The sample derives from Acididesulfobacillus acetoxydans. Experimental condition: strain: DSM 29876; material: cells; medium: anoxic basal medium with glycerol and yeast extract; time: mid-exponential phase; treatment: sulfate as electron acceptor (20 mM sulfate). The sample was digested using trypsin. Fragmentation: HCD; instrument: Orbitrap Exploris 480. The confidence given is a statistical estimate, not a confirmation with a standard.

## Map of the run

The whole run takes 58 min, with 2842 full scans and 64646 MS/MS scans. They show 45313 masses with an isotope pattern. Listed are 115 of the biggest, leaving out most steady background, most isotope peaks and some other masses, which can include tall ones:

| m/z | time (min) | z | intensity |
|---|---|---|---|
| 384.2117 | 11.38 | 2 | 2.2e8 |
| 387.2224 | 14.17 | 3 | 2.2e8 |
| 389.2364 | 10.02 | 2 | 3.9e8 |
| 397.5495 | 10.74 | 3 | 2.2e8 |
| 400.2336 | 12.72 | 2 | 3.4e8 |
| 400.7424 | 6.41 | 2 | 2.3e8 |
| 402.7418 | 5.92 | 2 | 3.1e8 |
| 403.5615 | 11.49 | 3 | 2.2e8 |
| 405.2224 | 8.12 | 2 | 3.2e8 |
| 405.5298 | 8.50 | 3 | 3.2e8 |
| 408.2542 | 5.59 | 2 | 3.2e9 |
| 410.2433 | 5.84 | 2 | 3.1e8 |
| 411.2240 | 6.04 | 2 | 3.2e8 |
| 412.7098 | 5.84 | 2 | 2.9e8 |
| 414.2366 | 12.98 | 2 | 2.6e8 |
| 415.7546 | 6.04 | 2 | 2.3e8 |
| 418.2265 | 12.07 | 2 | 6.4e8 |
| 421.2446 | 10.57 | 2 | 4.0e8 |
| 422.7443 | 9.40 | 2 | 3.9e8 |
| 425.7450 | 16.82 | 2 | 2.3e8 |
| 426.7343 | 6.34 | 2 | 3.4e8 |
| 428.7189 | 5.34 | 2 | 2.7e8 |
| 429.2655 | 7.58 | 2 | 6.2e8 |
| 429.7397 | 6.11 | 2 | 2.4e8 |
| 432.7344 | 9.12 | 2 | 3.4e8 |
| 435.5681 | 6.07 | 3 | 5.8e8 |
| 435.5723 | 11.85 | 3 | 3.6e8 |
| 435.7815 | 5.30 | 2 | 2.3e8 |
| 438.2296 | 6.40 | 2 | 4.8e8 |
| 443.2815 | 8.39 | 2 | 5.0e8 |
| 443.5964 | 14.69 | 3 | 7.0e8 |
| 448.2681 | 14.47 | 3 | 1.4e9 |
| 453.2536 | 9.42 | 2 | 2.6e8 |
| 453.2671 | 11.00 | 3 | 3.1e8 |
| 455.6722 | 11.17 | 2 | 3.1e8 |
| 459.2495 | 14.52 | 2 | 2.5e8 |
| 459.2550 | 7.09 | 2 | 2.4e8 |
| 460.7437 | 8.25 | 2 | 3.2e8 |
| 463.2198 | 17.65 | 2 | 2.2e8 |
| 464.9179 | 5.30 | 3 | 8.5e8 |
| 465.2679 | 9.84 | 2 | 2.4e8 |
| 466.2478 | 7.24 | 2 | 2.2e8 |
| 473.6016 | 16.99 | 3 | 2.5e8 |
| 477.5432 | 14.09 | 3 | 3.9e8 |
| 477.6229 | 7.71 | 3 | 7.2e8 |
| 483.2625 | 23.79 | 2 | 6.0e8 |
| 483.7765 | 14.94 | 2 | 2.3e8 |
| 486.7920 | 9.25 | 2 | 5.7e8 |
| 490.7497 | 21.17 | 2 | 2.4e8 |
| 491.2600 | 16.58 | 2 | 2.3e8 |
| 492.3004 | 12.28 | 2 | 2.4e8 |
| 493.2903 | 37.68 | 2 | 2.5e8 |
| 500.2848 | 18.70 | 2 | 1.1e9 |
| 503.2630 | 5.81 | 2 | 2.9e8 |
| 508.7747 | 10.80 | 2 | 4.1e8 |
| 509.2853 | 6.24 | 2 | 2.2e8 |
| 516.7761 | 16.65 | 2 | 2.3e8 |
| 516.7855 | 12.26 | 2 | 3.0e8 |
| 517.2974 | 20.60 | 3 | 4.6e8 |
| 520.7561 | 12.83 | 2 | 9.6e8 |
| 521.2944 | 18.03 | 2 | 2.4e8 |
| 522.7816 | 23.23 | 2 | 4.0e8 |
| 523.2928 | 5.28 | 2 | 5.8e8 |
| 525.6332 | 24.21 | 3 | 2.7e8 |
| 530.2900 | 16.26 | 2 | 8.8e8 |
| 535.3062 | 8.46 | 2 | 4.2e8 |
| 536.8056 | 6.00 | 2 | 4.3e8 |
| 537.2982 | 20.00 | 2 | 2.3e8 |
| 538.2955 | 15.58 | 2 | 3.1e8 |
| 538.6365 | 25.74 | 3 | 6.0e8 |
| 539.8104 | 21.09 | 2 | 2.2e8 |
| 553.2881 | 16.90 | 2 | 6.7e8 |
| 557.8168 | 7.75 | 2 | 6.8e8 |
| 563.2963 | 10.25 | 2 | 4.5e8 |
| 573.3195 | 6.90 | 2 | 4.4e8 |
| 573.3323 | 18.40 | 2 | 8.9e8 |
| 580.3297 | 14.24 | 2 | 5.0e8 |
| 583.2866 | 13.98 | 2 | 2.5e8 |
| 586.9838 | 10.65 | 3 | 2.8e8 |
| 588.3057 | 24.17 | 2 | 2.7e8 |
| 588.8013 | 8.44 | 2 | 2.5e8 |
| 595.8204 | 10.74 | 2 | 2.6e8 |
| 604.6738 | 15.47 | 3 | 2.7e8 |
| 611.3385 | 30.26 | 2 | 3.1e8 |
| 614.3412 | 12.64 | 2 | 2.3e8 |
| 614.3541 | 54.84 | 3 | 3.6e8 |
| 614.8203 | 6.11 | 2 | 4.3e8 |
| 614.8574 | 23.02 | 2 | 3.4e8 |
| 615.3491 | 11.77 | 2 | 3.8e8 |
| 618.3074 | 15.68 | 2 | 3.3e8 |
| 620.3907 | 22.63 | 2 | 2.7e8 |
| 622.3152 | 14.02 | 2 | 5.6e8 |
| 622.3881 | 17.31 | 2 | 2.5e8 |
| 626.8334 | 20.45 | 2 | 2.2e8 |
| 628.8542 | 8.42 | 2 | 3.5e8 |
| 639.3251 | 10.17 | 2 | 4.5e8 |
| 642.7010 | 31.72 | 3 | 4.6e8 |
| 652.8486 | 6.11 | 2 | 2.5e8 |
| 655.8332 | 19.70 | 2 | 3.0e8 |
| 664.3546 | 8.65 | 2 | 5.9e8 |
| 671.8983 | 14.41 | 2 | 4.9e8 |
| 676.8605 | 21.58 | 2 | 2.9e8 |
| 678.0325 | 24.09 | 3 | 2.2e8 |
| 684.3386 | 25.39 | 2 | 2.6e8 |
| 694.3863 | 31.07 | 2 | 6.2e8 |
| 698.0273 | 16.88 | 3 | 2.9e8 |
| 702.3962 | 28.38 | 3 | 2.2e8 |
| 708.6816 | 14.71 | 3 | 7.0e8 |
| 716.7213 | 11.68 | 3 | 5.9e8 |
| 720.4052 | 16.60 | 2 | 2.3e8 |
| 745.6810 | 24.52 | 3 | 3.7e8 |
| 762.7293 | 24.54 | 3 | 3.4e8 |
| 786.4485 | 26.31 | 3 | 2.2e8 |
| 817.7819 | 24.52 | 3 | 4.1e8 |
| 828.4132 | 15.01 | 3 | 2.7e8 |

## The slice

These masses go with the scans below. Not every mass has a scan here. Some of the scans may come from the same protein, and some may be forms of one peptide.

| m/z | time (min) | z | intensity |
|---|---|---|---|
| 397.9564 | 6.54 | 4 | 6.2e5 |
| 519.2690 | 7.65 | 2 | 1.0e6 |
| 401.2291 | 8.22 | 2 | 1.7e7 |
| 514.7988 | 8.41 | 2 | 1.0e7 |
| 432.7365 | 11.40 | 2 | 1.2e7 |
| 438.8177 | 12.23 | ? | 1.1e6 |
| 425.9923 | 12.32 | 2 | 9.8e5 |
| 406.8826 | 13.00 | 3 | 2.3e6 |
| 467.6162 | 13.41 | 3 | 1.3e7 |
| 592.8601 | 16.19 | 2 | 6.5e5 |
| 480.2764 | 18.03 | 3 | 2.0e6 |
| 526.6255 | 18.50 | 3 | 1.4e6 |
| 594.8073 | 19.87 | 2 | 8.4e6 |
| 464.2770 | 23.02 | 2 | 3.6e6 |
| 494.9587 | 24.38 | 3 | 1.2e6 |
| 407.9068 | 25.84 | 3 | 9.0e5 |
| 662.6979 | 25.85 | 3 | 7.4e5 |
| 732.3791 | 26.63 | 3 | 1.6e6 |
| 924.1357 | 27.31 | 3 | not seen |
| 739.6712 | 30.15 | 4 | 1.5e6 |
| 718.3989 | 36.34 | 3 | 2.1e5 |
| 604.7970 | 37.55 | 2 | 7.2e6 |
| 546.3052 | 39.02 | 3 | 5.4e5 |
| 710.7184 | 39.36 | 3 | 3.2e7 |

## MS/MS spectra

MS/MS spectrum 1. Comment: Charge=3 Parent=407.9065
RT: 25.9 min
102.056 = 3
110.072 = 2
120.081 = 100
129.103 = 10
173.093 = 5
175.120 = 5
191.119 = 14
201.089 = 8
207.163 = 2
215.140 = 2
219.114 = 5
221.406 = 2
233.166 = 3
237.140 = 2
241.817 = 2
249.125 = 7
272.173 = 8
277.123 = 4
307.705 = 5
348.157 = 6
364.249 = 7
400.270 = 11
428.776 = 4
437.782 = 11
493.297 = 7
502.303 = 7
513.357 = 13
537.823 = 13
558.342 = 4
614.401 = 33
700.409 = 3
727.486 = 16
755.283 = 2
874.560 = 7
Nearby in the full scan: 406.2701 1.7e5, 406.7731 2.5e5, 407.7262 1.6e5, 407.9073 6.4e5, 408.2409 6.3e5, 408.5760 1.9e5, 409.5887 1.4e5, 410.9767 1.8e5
Fragment ions: 175.120 y1 +R | 272.173 y2 +P | 400.270 y3 +K | 513.357 y4 +I | 614.401 y5 +T | 307.705 y5^2 | 727.486 y6 +L | 364.249 y6^2 | 874.560 y7 +F | 437.782 y7^2 | 502.303 y8^2 +E | 537.823 y9^2 +A | 219.114 b2 +FA | 348.157 b3 +E | 428.776 y7-H2O^2 | 493.297 y8-H2O^2 | 191.119 a2 | 173.093 int AE-CO | 201.089 int AE | 215.140 int LT | 102.056 Imm-E | 120.081 Imm-F
Putative IDs:
  FAEFLTIKPR (very high, 99%)
From: Nuclease SbcCD subunit C (DEACI_0396, A0A8S0VVR2)

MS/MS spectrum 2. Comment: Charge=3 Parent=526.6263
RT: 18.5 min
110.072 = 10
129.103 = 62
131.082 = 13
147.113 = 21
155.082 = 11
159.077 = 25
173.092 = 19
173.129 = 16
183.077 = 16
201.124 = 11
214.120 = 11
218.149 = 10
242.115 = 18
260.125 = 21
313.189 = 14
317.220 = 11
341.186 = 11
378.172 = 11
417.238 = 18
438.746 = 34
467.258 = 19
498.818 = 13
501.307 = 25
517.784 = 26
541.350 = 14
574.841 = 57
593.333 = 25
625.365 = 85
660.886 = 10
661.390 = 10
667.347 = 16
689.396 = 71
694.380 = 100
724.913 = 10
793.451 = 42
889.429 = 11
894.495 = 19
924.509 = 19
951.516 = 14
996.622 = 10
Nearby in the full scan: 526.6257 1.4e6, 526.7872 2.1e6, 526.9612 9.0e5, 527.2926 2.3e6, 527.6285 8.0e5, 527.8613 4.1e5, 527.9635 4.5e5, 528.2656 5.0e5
Fragment ions: 501.307 y9^2 | 574.841 y10^2 +F | 625.365 y11^2 +T | 660.886 y12^2 +A | 689.396 y13^2 +G | 724.913 y14^2 +A | 183.077 b2-H2O | 173.092 a2 | 661.390 y12^2 M+1
Putative IDs:
  EAGATFLRGGAFKPR (high, 90%)
From: 3-deoxy-8-phosphooctulonate synthase/3-deoxy-7-phosphoheptulonate synthase (DEACI_2591, A0A8S0WZM3)
Another precursor seems to contribute: TGTVTFEVAK, charge 2, m/z 526.79; its peaks: 147.113 y1 | 159.077 b2 | 218.149 y2 | 260.125 b3 | 317.220 y3 | 593.333 y5 | 694.380 y6 | 793.451 y7 | 894.495 y8 | 951.516 y9

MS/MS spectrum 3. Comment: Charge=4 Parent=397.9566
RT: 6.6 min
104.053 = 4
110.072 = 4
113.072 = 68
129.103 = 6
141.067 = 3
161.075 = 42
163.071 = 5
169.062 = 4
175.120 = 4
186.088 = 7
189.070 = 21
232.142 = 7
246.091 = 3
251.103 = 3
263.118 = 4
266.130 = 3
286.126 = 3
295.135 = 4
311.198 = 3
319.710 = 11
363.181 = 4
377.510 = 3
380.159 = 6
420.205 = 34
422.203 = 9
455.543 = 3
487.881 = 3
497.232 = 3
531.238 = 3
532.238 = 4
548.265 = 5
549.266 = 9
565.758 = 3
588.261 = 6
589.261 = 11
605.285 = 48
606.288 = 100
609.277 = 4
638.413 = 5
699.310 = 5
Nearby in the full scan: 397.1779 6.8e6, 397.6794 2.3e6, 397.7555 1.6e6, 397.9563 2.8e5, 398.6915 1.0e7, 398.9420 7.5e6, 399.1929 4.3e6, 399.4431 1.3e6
Fragment ions: 175.120 y1 +R | 605.285 b6-H2O | 110.072 Imm-H
Putative IDs:
  AANHTQGILNHGAER (low, 60%)
From: Nuclease SbcCD subunit C (DEACI_0396, A0A8S0VVR2), if the peptide is right

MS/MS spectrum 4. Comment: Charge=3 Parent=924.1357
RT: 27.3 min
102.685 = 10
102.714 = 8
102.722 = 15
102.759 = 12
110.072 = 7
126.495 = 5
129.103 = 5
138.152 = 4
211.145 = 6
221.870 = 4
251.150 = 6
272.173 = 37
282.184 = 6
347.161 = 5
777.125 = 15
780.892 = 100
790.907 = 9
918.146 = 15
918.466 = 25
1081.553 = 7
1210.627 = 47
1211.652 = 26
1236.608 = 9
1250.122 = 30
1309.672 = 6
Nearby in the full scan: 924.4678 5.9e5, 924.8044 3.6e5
Fragment ions: 272.173 y2 +PR | 780.892 y13^2 | 251.150 b2 +HL | 1210.627 b10 | 1309.672 b11 +V | 790.907 b13^2 +RD | 1250.122 b21^2 | 918.466 precursor-NH3^3 | 110.072 Imm-H
Putative IDs:
  HLLIFERGEDVRDEIYPESAEPR (low, 60%)
From: Heavy-metal chelation domain protein (DEACI_4112, A0A8S0WAA8), if the peptide is right

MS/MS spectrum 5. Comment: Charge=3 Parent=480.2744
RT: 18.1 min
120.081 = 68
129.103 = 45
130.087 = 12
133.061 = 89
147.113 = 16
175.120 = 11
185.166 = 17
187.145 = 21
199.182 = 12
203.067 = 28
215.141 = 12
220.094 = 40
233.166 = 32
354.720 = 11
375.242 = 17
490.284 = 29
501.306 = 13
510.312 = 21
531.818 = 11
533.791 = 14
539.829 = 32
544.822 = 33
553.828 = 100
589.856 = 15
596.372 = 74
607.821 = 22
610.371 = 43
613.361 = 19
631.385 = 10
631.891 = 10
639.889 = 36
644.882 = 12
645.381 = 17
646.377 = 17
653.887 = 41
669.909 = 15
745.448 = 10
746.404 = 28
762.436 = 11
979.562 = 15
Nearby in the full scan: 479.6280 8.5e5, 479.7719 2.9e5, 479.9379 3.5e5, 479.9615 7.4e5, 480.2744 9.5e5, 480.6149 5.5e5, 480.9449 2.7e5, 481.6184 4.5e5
Fragment ions: 133.061 y1 +N | 220.094 y2 +S | 354.720 b7^2 | 510.312 b10^2 +PIT | 553.828 b11^2 +S | 610.371 b12^2 +L | 653.887 b13^2 +S | 203.067 y2-NH3 | 501.306 b10-H2O^2 | 544.822 b11-H2O^2 | 644.882 b13-H2O^2 | 187.145 int IT-CO | 215.141 int IT | 645.381 b13-H2O^2 M+1
Putative IDs:
  RGGRIPAPITSLSN (high, 90%)
From: UPF0210 protein DEACI_1811 (DEACI_1811, A0A8S0W2Z5)

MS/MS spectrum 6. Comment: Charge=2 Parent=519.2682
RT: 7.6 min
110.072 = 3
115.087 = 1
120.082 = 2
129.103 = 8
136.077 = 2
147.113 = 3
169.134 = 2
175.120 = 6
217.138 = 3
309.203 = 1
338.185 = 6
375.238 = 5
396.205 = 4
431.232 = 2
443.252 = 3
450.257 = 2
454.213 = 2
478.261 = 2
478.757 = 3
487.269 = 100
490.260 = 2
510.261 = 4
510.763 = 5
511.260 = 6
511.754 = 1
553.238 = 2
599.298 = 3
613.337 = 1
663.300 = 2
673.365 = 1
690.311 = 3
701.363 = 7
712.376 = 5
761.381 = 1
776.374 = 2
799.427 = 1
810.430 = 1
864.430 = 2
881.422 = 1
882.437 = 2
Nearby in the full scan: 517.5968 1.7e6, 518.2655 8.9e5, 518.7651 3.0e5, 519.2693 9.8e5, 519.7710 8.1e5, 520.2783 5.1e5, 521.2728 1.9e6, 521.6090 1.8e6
Fragment ions: 175.120 y1 +R | 375.238 y3 +LS | 490.260 y4 +D | 663.300 b5 | 776.374 b6 +L | 454.213 y7-NH3^2 | 599.298 b5-CH4SO | 487.269 precursor-CH4SO^2 | 510.261 precursor-H2O^2 | 510.763 precursor-H2O^2 M+1
Putative IDs:
  LM[Oxidation]MRDLSR (low, 45%)
  LMM[Oxidation]RDLSR (low, 40%)
Too few site-determining ions to place the modification firmly.
From: 3-deoxy-8-phosphooctulonate synthase/3-deoxy-7-phosphoheptulonate synthase (DEACI_2591, A0A8S0WZM3)

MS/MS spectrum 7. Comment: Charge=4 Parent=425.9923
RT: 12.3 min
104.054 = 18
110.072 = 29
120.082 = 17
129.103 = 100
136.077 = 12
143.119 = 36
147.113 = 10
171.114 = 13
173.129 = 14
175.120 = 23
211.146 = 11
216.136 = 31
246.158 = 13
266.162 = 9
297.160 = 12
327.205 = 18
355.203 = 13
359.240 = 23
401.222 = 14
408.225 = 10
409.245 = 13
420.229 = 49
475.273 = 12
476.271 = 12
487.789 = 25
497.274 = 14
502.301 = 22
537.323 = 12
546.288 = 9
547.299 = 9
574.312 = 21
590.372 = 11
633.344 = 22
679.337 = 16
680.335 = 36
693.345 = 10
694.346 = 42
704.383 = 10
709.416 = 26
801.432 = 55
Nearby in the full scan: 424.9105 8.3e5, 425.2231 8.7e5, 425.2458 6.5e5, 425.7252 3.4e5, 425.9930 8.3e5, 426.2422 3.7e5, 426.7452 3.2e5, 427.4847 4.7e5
Fragment ions: 175.120 y1 +R | 246.158 y2 +A | 359.240 y3 +I | 709.416 y6 +HNV | 487.789 y8^2 +HK | 537.323 y9^2 +V | 355.203 b4 | 497.274 b6 +AA | 408.225 b5-H2O | 173.129 a2 | 327.205 a4 | 297.160 int T[Dehydrated]AAA | 104.054 Imm-M | 110.072 Imm-H
Putative IDs:
  SIT[Dehydrated]AAAMVHKHNVIAR (low, 50%)
  S[Dehydrated]ITAAAMVHKHNVIAR (very low, 30%)
Too few site-determining ions to place the modification firmly.
From: CO dehydrogenase/acetyl-CoA synthase delta subunit (DEACI_1301, A0A8S0Y3A1)

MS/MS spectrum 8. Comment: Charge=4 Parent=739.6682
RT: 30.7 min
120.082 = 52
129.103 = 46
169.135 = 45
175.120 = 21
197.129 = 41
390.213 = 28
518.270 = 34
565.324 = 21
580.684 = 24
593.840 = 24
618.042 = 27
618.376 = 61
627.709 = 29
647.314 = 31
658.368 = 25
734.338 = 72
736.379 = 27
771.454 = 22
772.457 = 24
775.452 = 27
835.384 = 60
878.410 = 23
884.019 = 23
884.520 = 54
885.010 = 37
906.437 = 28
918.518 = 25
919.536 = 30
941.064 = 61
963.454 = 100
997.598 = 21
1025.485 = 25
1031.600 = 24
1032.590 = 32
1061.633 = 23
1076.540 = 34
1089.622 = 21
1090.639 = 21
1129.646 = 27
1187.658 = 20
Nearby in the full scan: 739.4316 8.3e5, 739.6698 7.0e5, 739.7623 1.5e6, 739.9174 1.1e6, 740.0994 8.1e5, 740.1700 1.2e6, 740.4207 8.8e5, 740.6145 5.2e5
Fragment ions: 175.120 y1 +R | 390.213 y4 +GGT | 518.270 y5 +Q | 647.314 y6 +E | 734.338 y7 +S | 835.384 y8 +T | 906.437 y9 +A | 963.454 y10 +G | 1076.540 y11 +L | 197.129 b2 +PV | 884.019 b16^2 | 169.135 a2 | 120.082 Imm-F
Putative IDs:
  PVTLVKERFPSKVGEVILGATSEQGGTR (high, 90%)
From: CO dehydrogenase/acetyl-CoA synthase delta subunit (DEACI_1301, A0A8S0Y3A1)

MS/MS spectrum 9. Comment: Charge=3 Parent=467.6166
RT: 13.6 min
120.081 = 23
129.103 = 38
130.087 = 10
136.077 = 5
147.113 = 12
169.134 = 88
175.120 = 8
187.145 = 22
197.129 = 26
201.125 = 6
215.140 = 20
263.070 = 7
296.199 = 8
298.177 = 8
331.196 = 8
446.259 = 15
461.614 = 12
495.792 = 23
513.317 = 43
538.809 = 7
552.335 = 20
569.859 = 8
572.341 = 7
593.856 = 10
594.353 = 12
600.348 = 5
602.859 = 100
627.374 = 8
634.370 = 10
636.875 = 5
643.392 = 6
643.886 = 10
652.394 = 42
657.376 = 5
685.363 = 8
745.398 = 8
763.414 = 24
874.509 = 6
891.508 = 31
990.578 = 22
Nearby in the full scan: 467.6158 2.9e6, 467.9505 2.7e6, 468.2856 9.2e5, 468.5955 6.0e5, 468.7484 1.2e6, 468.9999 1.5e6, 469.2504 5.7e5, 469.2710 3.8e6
Fragment ions: 147.113 y1 +K | 331.196 y3 +PS | 634.370 y5 +RF | 763.414 y6 +E | 891.508 y7 +K | 446.259 y7^2 | 990.578 y8 +V | 495.792 y8^2 | 552.335 y9^2 +L | 602.859 y10^2 +T | 652.394 y11^2 +V | 197.129 b2 +PV | 298.177 b3 +T | 129.103 y1-H2O | 130.087 y1-NH3 | 745.398 y6-H2O | 593.856 y10-H2O^2 | 643.392 y11-H2O^2 | 643.886 y11-NH3^2 | 169.134 a2 | 461.614 precursor-H2O^3 | 187.145 int TL-CO | 201.125 int VT | 215.140 int TL | 513.317 int VKER | 120.081 Imm-F | 594.353 y10-H2O^2 M+1
Putative IDs:
  PVTLVKERFPSK (very high, 99%)
From: CO dehydrogenase/acetyl-CoA synthase delta subunit (DEACI_1301, A0A8S0Y3A1)

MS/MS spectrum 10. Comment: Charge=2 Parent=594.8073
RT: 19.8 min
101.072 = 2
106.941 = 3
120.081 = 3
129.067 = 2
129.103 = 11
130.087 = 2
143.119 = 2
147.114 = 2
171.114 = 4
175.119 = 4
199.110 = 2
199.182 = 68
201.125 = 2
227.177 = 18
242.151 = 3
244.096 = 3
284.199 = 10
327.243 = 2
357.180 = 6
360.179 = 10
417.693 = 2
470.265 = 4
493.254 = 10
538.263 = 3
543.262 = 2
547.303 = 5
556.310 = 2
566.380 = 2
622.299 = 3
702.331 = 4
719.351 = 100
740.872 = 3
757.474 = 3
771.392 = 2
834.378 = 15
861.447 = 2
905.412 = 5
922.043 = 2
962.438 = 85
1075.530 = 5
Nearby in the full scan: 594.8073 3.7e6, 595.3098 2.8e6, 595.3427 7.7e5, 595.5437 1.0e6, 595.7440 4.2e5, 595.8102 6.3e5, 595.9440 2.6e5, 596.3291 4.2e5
Fragment ions: 175.119 y1 +R | 493.254 y4 +GFN | 622.299 y5 +E | 719.351 y6 +P | 360.179 y6^2 | 834.378 y7 +D | 417.693 y7^2 | 905.412 y8 +A | 962.438 y9 +G | 1075.530 y10 +I | 538.263 y10^2 | 227.177 b2 +LI | 284.199 b3 +G | 470.265 b5 +AD | 702.331 y6-NH3 | 199.182 a2 | 101.072 int GA-CO | 129.067 int GA | 143.119 int IG-CO | 171.114 int IG | 242.151 int IGA | 244.096 int GAD | 357.180 int IGAD | 120.081 Imm-F
Putative IDs:
  LIGADPEGFNR (very high, 99%)
From: CO dehydrogenase/acetyl-CoA synthase delta subunit (DEACI_1301, A0A8S0Y3A1)

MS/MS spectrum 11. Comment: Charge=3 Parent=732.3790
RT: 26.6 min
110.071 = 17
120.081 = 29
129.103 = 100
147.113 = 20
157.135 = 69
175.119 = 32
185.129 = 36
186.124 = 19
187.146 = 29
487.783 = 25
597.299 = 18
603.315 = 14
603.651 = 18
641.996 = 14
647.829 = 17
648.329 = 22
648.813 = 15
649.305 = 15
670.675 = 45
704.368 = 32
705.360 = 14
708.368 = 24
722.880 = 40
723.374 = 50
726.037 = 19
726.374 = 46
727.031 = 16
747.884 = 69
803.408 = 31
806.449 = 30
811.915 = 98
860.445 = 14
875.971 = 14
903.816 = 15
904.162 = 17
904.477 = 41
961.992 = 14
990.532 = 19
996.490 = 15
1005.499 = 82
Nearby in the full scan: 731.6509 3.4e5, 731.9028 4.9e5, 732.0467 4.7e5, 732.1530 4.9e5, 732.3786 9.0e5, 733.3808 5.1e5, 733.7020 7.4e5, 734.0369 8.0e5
Fragment ions: 175.119 y1 +R | 597.299 y9^2 | 647.829 y10^2 +T | 704.368 y11^2 +L | 747.884 y12^2 +S | 811.915 y13^2 +Q | 875.971 y14^2 +K | 904.477 y15^2 +G | 961.992 y16^2 +D | 1005.499 y17^2 +S | 670.675 y17^3 | 708.368 y18^3 +L | 185.129 b2 +AL | 803.408 y13-NH3^2 | 996.490 y17-H2O^2 | 157.135 a2 | 726.037 precursor-H2O^3 | 726.374 precursor-NH3^3 | 186.124 int GK | 120.081 Imm-F | 648.329 y10^2 M+1
Putative IDs:
  ALSDGKQSLTPENFRLMMR picked at isotope +1 (very high, 99%)
From: 3-deoxy-8-phosphooctulonate synthase/3-deoxy-7-phosphoheptulonate synthase (DEACI_2591, A0A8S0WZM3)

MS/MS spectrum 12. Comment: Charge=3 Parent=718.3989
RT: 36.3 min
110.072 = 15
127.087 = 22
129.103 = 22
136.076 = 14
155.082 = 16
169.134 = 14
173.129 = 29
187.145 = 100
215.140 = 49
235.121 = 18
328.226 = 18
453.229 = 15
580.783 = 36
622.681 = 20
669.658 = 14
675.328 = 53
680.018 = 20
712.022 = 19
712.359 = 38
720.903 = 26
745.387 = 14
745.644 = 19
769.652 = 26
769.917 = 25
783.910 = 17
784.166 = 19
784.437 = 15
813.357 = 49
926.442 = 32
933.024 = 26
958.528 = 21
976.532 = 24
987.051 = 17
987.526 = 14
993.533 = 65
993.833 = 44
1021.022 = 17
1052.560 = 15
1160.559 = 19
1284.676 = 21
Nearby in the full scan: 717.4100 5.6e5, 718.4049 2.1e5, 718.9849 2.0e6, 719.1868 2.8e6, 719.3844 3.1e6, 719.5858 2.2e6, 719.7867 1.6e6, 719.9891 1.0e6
Fragment ions: 784.437 y13^2 | 933.024 y16^2 +PAE | 976.532 y17^2 +S | 173.129 a2
Putative IDs:
  SISPAEWLAWPVRLKDAGR picked at isotope +1 (low, 60%)
From: Nuclease SbcCD subunit C (DEACI_0396, A0A8S0VVR2), if the peptide is right

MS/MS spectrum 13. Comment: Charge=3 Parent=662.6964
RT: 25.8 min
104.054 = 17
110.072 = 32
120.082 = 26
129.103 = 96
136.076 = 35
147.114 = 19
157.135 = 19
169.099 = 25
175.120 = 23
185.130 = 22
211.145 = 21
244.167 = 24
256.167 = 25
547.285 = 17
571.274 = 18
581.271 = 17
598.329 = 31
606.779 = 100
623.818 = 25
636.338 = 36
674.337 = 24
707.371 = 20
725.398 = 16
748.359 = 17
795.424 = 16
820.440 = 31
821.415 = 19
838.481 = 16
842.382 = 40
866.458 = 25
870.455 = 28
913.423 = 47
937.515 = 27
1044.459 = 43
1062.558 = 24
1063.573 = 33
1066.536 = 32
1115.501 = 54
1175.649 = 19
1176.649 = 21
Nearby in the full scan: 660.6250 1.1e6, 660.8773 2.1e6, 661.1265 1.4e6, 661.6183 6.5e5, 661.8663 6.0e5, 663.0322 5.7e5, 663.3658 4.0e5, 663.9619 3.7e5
Fragment ions: 147.114 y1 +K | 598.329 y5 | 1062.558 y9 | 1175.649 y10 +I | 256.167 b3 +AAL | 129.103 y1-H2O | 110.072 Imm-H | 1176.649 y10 M+1
Putative IDs:
  AALAAGADGLIVEVHPQPEK (high, 90%)
From: 3-deoxy-8-phosphooctulonate synthase/3-deoxy-7-phosphoheptulonate synthase (DEACI_2591, A0A8S0WZM3)
Another precursor seems to contribute: IPAMANFGEGYR, charge 2, m/z 663.32; its peaks: 175.120 y1 | 211.145 b2 | 581.271 y5 | 842.382 y7 | 913.423 y8 | 1044.459 y9 | 1115.501 y10

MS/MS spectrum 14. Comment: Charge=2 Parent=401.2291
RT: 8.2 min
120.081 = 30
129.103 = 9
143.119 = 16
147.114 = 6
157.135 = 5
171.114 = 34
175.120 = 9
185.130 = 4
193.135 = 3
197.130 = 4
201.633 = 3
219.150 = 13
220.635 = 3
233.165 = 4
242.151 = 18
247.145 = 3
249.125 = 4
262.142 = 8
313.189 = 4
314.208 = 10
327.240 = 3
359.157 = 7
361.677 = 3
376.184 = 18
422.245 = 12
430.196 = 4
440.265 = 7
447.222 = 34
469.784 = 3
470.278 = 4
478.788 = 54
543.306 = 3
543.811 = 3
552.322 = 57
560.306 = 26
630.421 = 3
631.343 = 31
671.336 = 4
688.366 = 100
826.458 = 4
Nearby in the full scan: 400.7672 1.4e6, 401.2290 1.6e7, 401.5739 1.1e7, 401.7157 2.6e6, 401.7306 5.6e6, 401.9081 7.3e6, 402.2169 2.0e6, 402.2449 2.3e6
Fragment ions: 147.114 y1 +K | 262.142 y2 +D | 376.184 y3 +N | 447.222 y4 +A | 560.306 y5 +L | 631.343 y6 +A | 688.366 y7 +G | 171.114 b2 +LG | 242.151 b3 +A | 129.103 y1-H2O | 359.157 y3-NH3 | 430.196 y4-NH3 | 671.336 y7-NH3 | 143.119 a2 | 157.135 int AL-CO | 185.130 int AL | 313.189 int GALA
Putative IDs:
  LGALANDK (very high, 99%)
From: CO dehydrogenase/acetyl-CoA synthase delta subunit (DEACI_1301, A0A8S0Y3A1)

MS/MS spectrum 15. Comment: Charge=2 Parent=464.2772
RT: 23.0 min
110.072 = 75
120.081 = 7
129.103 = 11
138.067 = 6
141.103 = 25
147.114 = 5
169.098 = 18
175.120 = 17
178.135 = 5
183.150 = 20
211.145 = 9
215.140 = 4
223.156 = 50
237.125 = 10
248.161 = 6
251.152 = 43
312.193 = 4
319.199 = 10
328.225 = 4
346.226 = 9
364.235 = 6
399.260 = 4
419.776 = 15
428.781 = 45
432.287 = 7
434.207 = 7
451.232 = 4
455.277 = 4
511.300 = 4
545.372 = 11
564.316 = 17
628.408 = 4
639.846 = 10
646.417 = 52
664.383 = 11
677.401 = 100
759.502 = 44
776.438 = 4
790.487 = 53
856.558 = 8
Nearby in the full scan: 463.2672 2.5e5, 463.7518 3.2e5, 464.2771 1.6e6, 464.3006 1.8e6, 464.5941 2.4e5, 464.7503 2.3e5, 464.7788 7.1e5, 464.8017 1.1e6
Fragment ions: 175.120 y1 +R | 451.232 y3 +FE | 564.316 y4 +I | 677.401 y5 +L | 790.487 y6 +L | 251.152 b2 +HL | 364.235 b3 +L | 434.207 y3-NH3 | 346.226 b3-H2O | 223.156 a2 | 110.072 Imm-H | 120.081 Imm-F
Putative IDs:
  HLLIFER (very high, 99%)
From: Heavy-metal chelation domain protein (DEACI_4112, A0A8S0WAA8)
Another precursor seems to contribute: APLTLLATK, charge 2, m/z 464.30; its peaks: 147.114 y1 | 169.098 b2 | 248.161 y2 | 319.199 y3 | 432.287 y4 | 545.372 y5 | 646.417 y6 | 759.502 y7 | 856.558 y8

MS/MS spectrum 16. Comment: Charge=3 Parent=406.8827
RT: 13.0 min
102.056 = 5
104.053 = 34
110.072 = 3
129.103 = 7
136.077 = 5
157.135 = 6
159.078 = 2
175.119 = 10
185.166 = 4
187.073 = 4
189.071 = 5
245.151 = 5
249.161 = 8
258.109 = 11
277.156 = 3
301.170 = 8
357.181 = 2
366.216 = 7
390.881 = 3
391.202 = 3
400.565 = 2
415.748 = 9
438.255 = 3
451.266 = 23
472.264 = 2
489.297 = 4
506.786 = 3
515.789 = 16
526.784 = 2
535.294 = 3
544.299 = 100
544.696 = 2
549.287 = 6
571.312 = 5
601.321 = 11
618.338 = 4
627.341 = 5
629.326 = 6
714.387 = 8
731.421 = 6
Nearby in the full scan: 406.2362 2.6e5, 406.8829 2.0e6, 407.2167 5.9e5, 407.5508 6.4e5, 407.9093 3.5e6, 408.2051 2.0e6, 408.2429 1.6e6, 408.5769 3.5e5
Fragment ions: 175.119 y1 +R | 489.297 y4 +SAR | 245.151 y4^2 | 618.338 y5 +E | 731.421 y6 +L | 366.216 y6^2 | 415.748 y7^2 +V | 451.266 y8^2 +A | 515.789 y9^2 +E | 544.299 y10^2 +G | 189.071 b2 +MG | 472.264 y4-NH3 | 601.321 y5-NH3 | 714.387 y6-NH3 | 506.786 y9-H2O^2 | 535.294 y10-H2O^2 | 159.078 int SA | 187.073 int GE | 258.109 int GEA | 357.181 int GEAV | 102.056 Imm-E | 104.053 Imm-M
Putative IDs:
  MGEAVLESARR (very high, 99%)
From: UPF0210 protein DEACI_1811 (DEACI_1811, A0A8S0W2Z5)

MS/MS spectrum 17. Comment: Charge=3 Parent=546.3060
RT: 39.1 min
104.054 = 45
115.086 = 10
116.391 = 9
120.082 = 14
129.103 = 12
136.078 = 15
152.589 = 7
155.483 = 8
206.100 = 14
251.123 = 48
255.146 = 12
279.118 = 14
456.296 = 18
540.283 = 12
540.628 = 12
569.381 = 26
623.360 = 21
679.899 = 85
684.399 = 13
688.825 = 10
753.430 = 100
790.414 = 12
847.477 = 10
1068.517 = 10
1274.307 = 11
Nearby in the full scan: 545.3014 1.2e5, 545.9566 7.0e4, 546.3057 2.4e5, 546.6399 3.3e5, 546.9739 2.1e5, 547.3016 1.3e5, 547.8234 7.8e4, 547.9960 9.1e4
Fragment ions: 456.296 y4 | 569.381 y5 +L | 684.399 y6 +D | 847.477 y7 +Y | 623.360 y10^2 +ERI | 679.899 y11^2 +L | 753.430 y12^2 +F | 279.118 b2 +MF | 1068.517 b8 | 255.146 y2-NH3 | 251.123 a2 | 540.628 precursor-NH3^3 | 104.054 Imm-M | 120.082 Imm-F | 136.078 Imm-Y
Putative IDs:
  MFLERIYDLALPR (very high, 99%)
From: Heavy-metal chelation domain protein (DEACI_4112, A0A8S0WAA8)

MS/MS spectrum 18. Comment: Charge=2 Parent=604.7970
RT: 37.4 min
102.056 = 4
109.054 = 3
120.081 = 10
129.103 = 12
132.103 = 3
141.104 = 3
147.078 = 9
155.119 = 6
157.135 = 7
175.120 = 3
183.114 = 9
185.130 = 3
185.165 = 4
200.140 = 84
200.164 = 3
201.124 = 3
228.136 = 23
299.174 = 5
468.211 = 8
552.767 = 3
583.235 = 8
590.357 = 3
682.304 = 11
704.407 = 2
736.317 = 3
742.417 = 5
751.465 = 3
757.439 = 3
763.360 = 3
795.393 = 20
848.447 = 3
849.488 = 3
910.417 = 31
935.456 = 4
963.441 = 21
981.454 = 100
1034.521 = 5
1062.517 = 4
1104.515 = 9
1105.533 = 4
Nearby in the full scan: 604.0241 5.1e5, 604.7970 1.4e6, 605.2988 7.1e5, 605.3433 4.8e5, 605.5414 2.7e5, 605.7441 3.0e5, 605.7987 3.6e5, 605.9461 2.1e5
Fragment ions: 147.078 y2 +GA | 583.235 y6 | 682.304 y7 +V | 795.393 y8 +L | 910.417 y9 +D | 981.454 y10 +A | 228.136 b2 +NI | 299.174 b3 +A | 763.360 b7 | 963.441 b9 +AE | 1062.517 b10 +V | 200.140 a2 | 1034.521 a10 | 157.135 int IA-CO | 185.130 int IA | 102.056 Imm-E
Putative IDs:
  NIADLVDAEVGA, carrying a sodium ion in place of a proton (+21.982 Da) at an undetermined site (high, 90%)
From: CO dehydrogenase/acetyl-CoA synthase delta subunit (DEACI_1301, A0A8S0Y3A1)

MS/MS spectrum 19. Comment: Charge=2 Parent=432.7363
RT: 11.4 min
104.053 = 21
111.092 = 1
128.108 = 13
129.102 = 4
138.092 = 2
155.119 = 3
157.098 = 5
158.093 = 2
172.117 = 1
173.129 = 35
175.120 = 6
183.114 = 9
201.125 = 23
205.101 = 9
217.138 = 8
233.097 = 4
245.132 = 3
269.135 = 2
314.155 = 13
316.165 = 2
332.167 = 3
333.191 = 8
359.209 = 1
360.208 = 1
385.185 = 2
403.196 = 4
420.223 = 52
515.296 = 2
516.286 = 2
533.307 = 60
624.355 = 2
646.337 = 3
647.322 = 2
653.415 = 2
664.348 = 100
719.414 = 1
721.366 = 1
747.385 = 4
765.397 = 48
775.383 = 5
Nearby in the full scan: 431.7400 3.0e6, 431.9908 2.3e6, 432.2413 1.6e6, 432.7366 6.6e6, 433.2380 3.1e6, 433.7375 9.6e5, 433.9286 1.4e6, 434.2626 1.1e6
Fragment ions: 175.120 y1 +R | 333.191 y3 +GT | 420.223 y4 +S | 533.307 y5 +L | 664.348 y6 +M | 765.397 y7 +T | 201.125 b2 +VT | 332.167 b3 +M | 158.093 y1-NH3 | 316.165 y3-NH3 | 403.196 y4-NH3 | 515.296 y5-H2O | 516.286 y5-NH3 | 646.337 y6-H2O | 647.322 y6-NH3 | 747.385 y7-H2O | 183.114 b2-H2O | 314.155 b3-H2O | 173.129 a2 | 205.101 int TM-CO | 217.138 int ML-CO | 233.097 int TM | 245.132 int ML | 104.053 Imm-M
Putative IDs:
  VTMLSGTR (very high, 99%)
From: Heavy-metal chelation domain protein (DEACI_4112, A0A8S0WAA8)

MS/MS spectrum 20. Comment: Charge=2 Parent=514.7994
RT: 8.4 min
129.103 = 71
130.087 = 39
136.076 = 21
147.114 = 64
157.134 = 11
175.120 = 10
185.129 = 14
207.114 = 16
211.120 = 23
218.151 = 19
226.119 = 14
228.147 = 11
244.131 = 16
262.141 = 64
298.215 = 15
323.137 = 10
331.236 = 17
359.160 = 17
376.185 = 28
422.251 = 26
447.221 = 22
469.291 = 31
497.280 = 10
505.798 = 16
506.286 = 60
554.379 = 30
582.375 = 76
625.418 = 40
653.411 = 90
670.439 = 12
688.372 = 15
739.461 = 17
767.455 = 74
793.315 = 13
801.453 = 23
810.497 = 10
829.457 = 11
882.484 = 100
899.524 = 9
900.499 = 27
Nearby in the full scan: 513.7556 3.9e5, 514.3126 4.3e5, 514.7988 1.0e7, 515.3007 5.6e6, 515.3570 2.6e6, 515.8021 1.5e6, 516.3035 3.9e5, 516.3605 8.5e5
Against scan 14, this peptide measures about 227.14 Da heavier. Shared peaks include scan 14's y1, y2, y3, y4 and y7. Shifted by that mass: that scan's b3 to 469.291 (b5 here).
Fragment ions: 147.114 y1 +K | 262.141 y2 +D | 376.185 y3 +N | 447.221 y4 +A | 688.372 y7 +GAL | 801.453 y8 +L | 228.147 b2 +AR | 469.291 b5 +LGA | 582.375 b6 +L | 653.411 b7 +A | 767.455 b8 +N | 882.484 b9 +D | 129.103 y1-H2O | 130.087 y1-NH3 | 244.131 y2-H2O | 359.160 y3-NH3 | 211.120 b2-NH3 | 554.379 a6 | 625.418 a7 | 739.461 a8 | 505.798 precursor-H2O^2 | 506.286 precursor-NH3^2 | 157.134 int AL-CO | 185.129 int AL
Putative IDs:
  ARLGALANDK (very high, 99%)
From: CO dehydrogenase/acetyl-CoA synthase delta subunit (DEACI_1301, A0A8S0Y3A1)

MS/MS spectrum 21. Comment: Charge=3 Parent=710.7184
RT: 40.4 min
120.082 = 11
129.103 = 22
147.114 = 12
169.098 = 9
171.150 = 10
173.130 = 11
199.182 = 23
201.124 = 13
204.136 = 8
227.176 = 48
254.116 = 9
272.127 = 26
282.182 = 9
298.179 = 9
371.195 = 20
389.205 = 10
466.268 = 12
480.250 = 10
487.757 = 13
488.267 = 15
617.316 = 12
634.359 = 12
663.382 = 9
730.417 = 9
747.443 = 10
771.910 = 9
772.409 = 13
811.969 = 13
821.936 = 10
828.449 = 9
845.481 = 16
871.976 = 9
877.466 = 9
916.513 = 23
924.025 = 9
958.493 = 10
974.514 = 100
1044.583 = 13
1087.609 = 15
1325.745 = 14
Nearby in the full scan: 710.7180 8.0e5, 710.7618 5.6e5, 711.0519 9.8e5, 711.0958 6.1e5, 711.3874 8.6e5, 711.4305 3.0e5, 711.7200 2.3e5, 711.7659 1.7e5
Fragment ions: 147.114 y1 +K | 204.136 y2 +G | 480.250 y4 +FE | 617.316 y5 +H | 877.466 y7 +FL | 974.514 y8 +P | 487.757 y8^2 | 1087.609 y9 +L | 772.409 y14^2 | 821.936 y15^2 +V | 389.205 b4 | 488.267 b5 +V | 129.103 y1-H2O | 272.127 b3-H2O | 371.195 b4-H2O | 173.130 int TV-CO | 201.124 int TV | 120.082 Imm-F
Putative IDs:
  TSTVVVGGDNLLPFLHFEGK (very high, 99%)
From: CO dehydrogenase/acetyl-CoA synthase delta subunit (DEACI_1301, A0A8S0Y3A1)
Another precursor seems to contribute: LLIPAPLSPALQADLQATAVK, charge 3, m/z 710.76; its peaks: 227.176 b2 | 845.481 y8 | 916.513 y9 | 1044.583 y10 | 1325.745 y13

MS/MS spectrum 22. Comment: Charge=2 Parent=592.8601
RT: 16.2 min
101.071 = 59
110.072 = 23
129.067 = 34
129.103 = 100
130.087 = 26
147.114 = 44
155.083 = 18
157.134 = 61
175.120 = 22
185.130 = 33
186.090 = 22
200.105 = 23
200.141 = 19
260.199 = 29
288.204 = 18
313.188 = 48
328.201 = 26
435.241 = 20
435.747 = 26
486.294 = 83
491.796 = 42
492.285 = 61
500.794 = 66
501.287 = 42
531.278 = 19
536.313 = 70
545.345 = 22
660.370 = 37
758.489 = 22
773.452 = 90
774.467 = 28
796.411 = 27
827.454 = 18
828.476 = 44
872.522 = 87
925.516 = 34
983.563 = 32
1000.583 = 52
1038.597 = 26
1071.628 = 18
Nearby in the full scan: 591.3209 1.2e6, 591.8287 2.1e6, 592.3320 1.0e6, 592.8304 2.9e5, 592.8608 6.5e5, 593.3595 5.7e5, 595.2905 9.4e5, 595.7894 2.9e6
Fragment ions: 147.114 y1 +K | 260.199 y2 +L | 545.345 y4 +RE | 660.370 y5 +D | 773.452 y6 +L | 872.522 y7 +V | 1000.583 y8 +Q | 500.794 y8^2 | 1071.628 y9 +A | 536.313 y9^2 | 185.130 b2 +LA | 313.188 b3 +Q | 925.516 b8 | 1038.597 b9 +L | 129.103 y1-H2O | 130.087 y1-NH3 | 983.563 y8-NH3 | 491.796 y8-H2O^2 | 492.285 y8-NH3^2 | 157.134 a2 | 200.105 int AQ | 101.071 Imm-Q
Putative IDs:
  LAQVLDRELK (very high, 99%)
From: 3-deoxy-8-phosphooctulonate synthase/3-deoxy-7-phosphoheptulonate synthase (DEACI_2591, A0A8S0WZM3)

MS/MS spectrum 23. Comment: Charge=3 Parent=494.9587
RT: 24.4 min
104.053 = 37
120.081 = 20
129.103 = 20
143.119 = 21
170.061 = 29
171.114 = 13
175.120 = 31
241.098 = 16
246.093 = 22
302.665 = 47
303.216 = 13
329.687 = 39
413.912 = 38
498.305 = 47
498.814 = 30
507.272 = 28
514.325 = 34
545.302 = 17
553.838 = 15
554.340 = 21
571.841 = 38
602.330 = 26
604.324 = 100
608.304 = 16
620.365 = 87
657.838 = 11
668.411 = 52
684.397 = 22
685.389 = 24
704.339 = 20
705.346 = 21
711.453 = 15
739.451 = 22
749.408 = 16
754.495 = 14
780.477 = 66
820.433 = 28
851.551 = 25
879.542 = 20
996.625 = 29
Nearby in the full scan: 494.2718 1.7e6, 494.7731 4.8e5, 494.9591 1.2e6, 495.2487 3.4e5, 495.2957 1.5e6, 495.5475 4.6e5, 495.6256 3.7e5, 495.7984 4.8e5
Fragment ions: 175.120 y1 +R | 507.272 y4 +FQG | 604.324 y5 +P | 302.665 y5^2 | 685.389 y13^2 | 780.477 b8 | 879.542 b9 +V | 851.551 a9 | 120.081 Imm-F
Putative IDs:
  ISVRVPAGVPFQGR (high, 90%)
From: Heavy-metal chelation domain protein (DEACI_4112, A0A8S0WAA8)

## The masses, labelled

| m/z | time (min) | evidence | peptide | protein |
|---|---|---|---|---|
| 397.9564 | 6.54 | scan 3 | AANHTQGILNHGAER (uncertain) | Nuclease SbcCD subunit C (A0A8S0VVR2), if the peptide is right |
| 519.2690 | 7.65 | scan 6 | LM[Oxidation]MRDLSR (site uncertain) | 3-deoxy-8-phosphooctulonate synthase/3-deoxy-7-phosphoheptulonate synthase (A0A8S0WZM3) |
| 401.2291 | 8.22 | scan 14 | LGALANDK | CO dehydrogenase/acetyl-CoA synthase delta subunit (A0A8S0Y3A1) |
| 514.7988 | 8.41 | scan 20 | ARLGALANDK | CO dehydrogenase/acetyl-CoA synthase delta subunit (A0A8S0Y3A1) |
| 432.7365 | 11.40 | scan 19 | VTMLSGTR | Heavy-metal chelation domain protein (A0A8S0WAA8) |
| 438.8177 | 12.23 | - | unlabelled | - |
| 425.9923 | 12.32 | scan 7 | SIT[Dehydrated]AAAMVHKHNVIAR (site uncertain) | CO dehydrogenase/acetyl-CoA synthase delta subunit (A0A8S0Y3A1) |
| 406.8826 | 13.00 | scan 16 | MGEAVLESARR | UPF0210 protein DEACI_1811 (A0A8S0W2Z5) |
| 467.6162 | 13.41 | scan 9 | PVTLVKERFPSK | CO dehydrogenase/acetyl-CoA synthase delta subunit (A0A8S0Y3A1) |
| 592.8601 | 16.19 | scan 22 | LAQVLDRELK | 3-deoxy-8-phosphooctulonate synthase/3-deoxy-7-phosphoheptulonate synthase (A0A8S0WZM3) |
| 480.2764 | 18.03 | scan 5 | RGGRIPAPITSLSN | UPF0210 protein DEACI_1811 (A0A8S0W2Z5) |
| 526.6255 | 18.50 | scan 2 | EAGATFLRGGAFKPR | 3-deoxy-8-phosphooctulonate synthase/3-deoxy-7-phosphoheptulonate synthase (A0A8S0WZM3) |
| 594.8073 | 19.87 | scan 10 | LIGADPEGFNR | CO dehydrogenase/acetyl-CoA synthase delta subunit (A0A8S0Y3A1) |
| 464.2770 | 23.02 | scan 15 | HLLIFER | Heavy-metal chelation domain protein (A0A8S0WAA8) |
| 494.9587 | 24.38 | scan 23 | ISVRVPAGVPFQGR | Heavy-metal chelation domain protein (A0A8S0WAA8) |
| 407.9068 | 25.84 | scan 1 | FAEFLTIKPR | Nuclease SbcCD subunit C (A0A8S0VVR2) |
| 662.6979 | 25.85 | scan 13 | AALAAGADGLIVEVHPQPEK | 3-deoxy-8-phosphooctulonate synthase/3-deoxy-7-phosphoheptulonate synthase (A0A8S0WZM3) |
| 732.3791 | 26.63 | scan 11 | ALSDGKQSLTPENFRLMMR picked at isotope +1 | 3-deoxy-8-phosphooctulonate synthase/3-deoxy-7-phosphoheptulonate synthase (A0A8S0WZM3) |
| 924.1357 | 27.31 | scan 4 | HLLIFERGEDVRDEIYPESAEPR (uncertain) | Heavy-metal chelation domain protein (A0A8S0WAA8), if the peptide is right |
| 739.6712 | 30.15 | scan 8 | PVTLVKERFPSKVGEVILGATSEQGGTR | CO dehydrogenase/acetyl-CoA synthase delta subunit (A0A8S0Y3A1) |
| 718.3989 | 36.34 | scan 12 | SISPAEWLAWPVRLKDAGR picked at isotope +1 (uncertain) | Nuclease SbcCD subunit C (A0A8S0VVR2), if the peptide is right |
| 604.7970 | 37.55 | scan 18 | NIADLVDAEVGA with a sodium ion in place of a proton (+21.982 Da) (unlocalised) | CO dehydrogenase/acetyl-CoA synthase delta subunit (A0A8S0Y3A1) |
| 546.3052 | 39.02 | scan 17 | MFLERIYDLALPR | Heavy-metal chelation domain protein (A0A8S0WAA8) |
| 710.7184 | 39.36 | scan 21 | TSTVVVGGDNLLPFLHFEGK | CO dehydrogenase/acetyl-CoA synthase delta subunit (A0A8S0Y3A1) |

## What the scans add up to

- Scans 2, 6, 11, 13 and 22: 5 peptides of 3-deoxy-8-phosphooctulonate synthase/3-deoxy-7-phosphoheptulonate synthase (DEACI_2591, A0A8S0WZM3). These scans cover residues 119-133 and 286-338 of its 342 residues.
- Scans 5 and 16: 2 peptides of UPF0210 protein DEACI_1811 (DEACI_1811, A0A8S0W2Z5). These scans cover residues 168-178 and 442-455 of its 455 residues.
- Scans 7, 8, 9, 10, 14, 18, 20 and 21: 8 peptides of CO dehydrogenase/acetyl-CoA synthase delta subunit (DEACI_1301, A0A8S0Y3A1). These scans cover residues 2-49, 102-112, 171-186, 234-243 and 313-324 of its 324 residues.
- Scans 15, 17, 19 and 23: 4 peptides of Heavy-metal chelation domain protein (DEACI_4112, A0A8S0WAA8). These scans cover residues 1-13, 140-146, 214-221 and 250-263 of its 267 residues. Scan 4 may belong here too.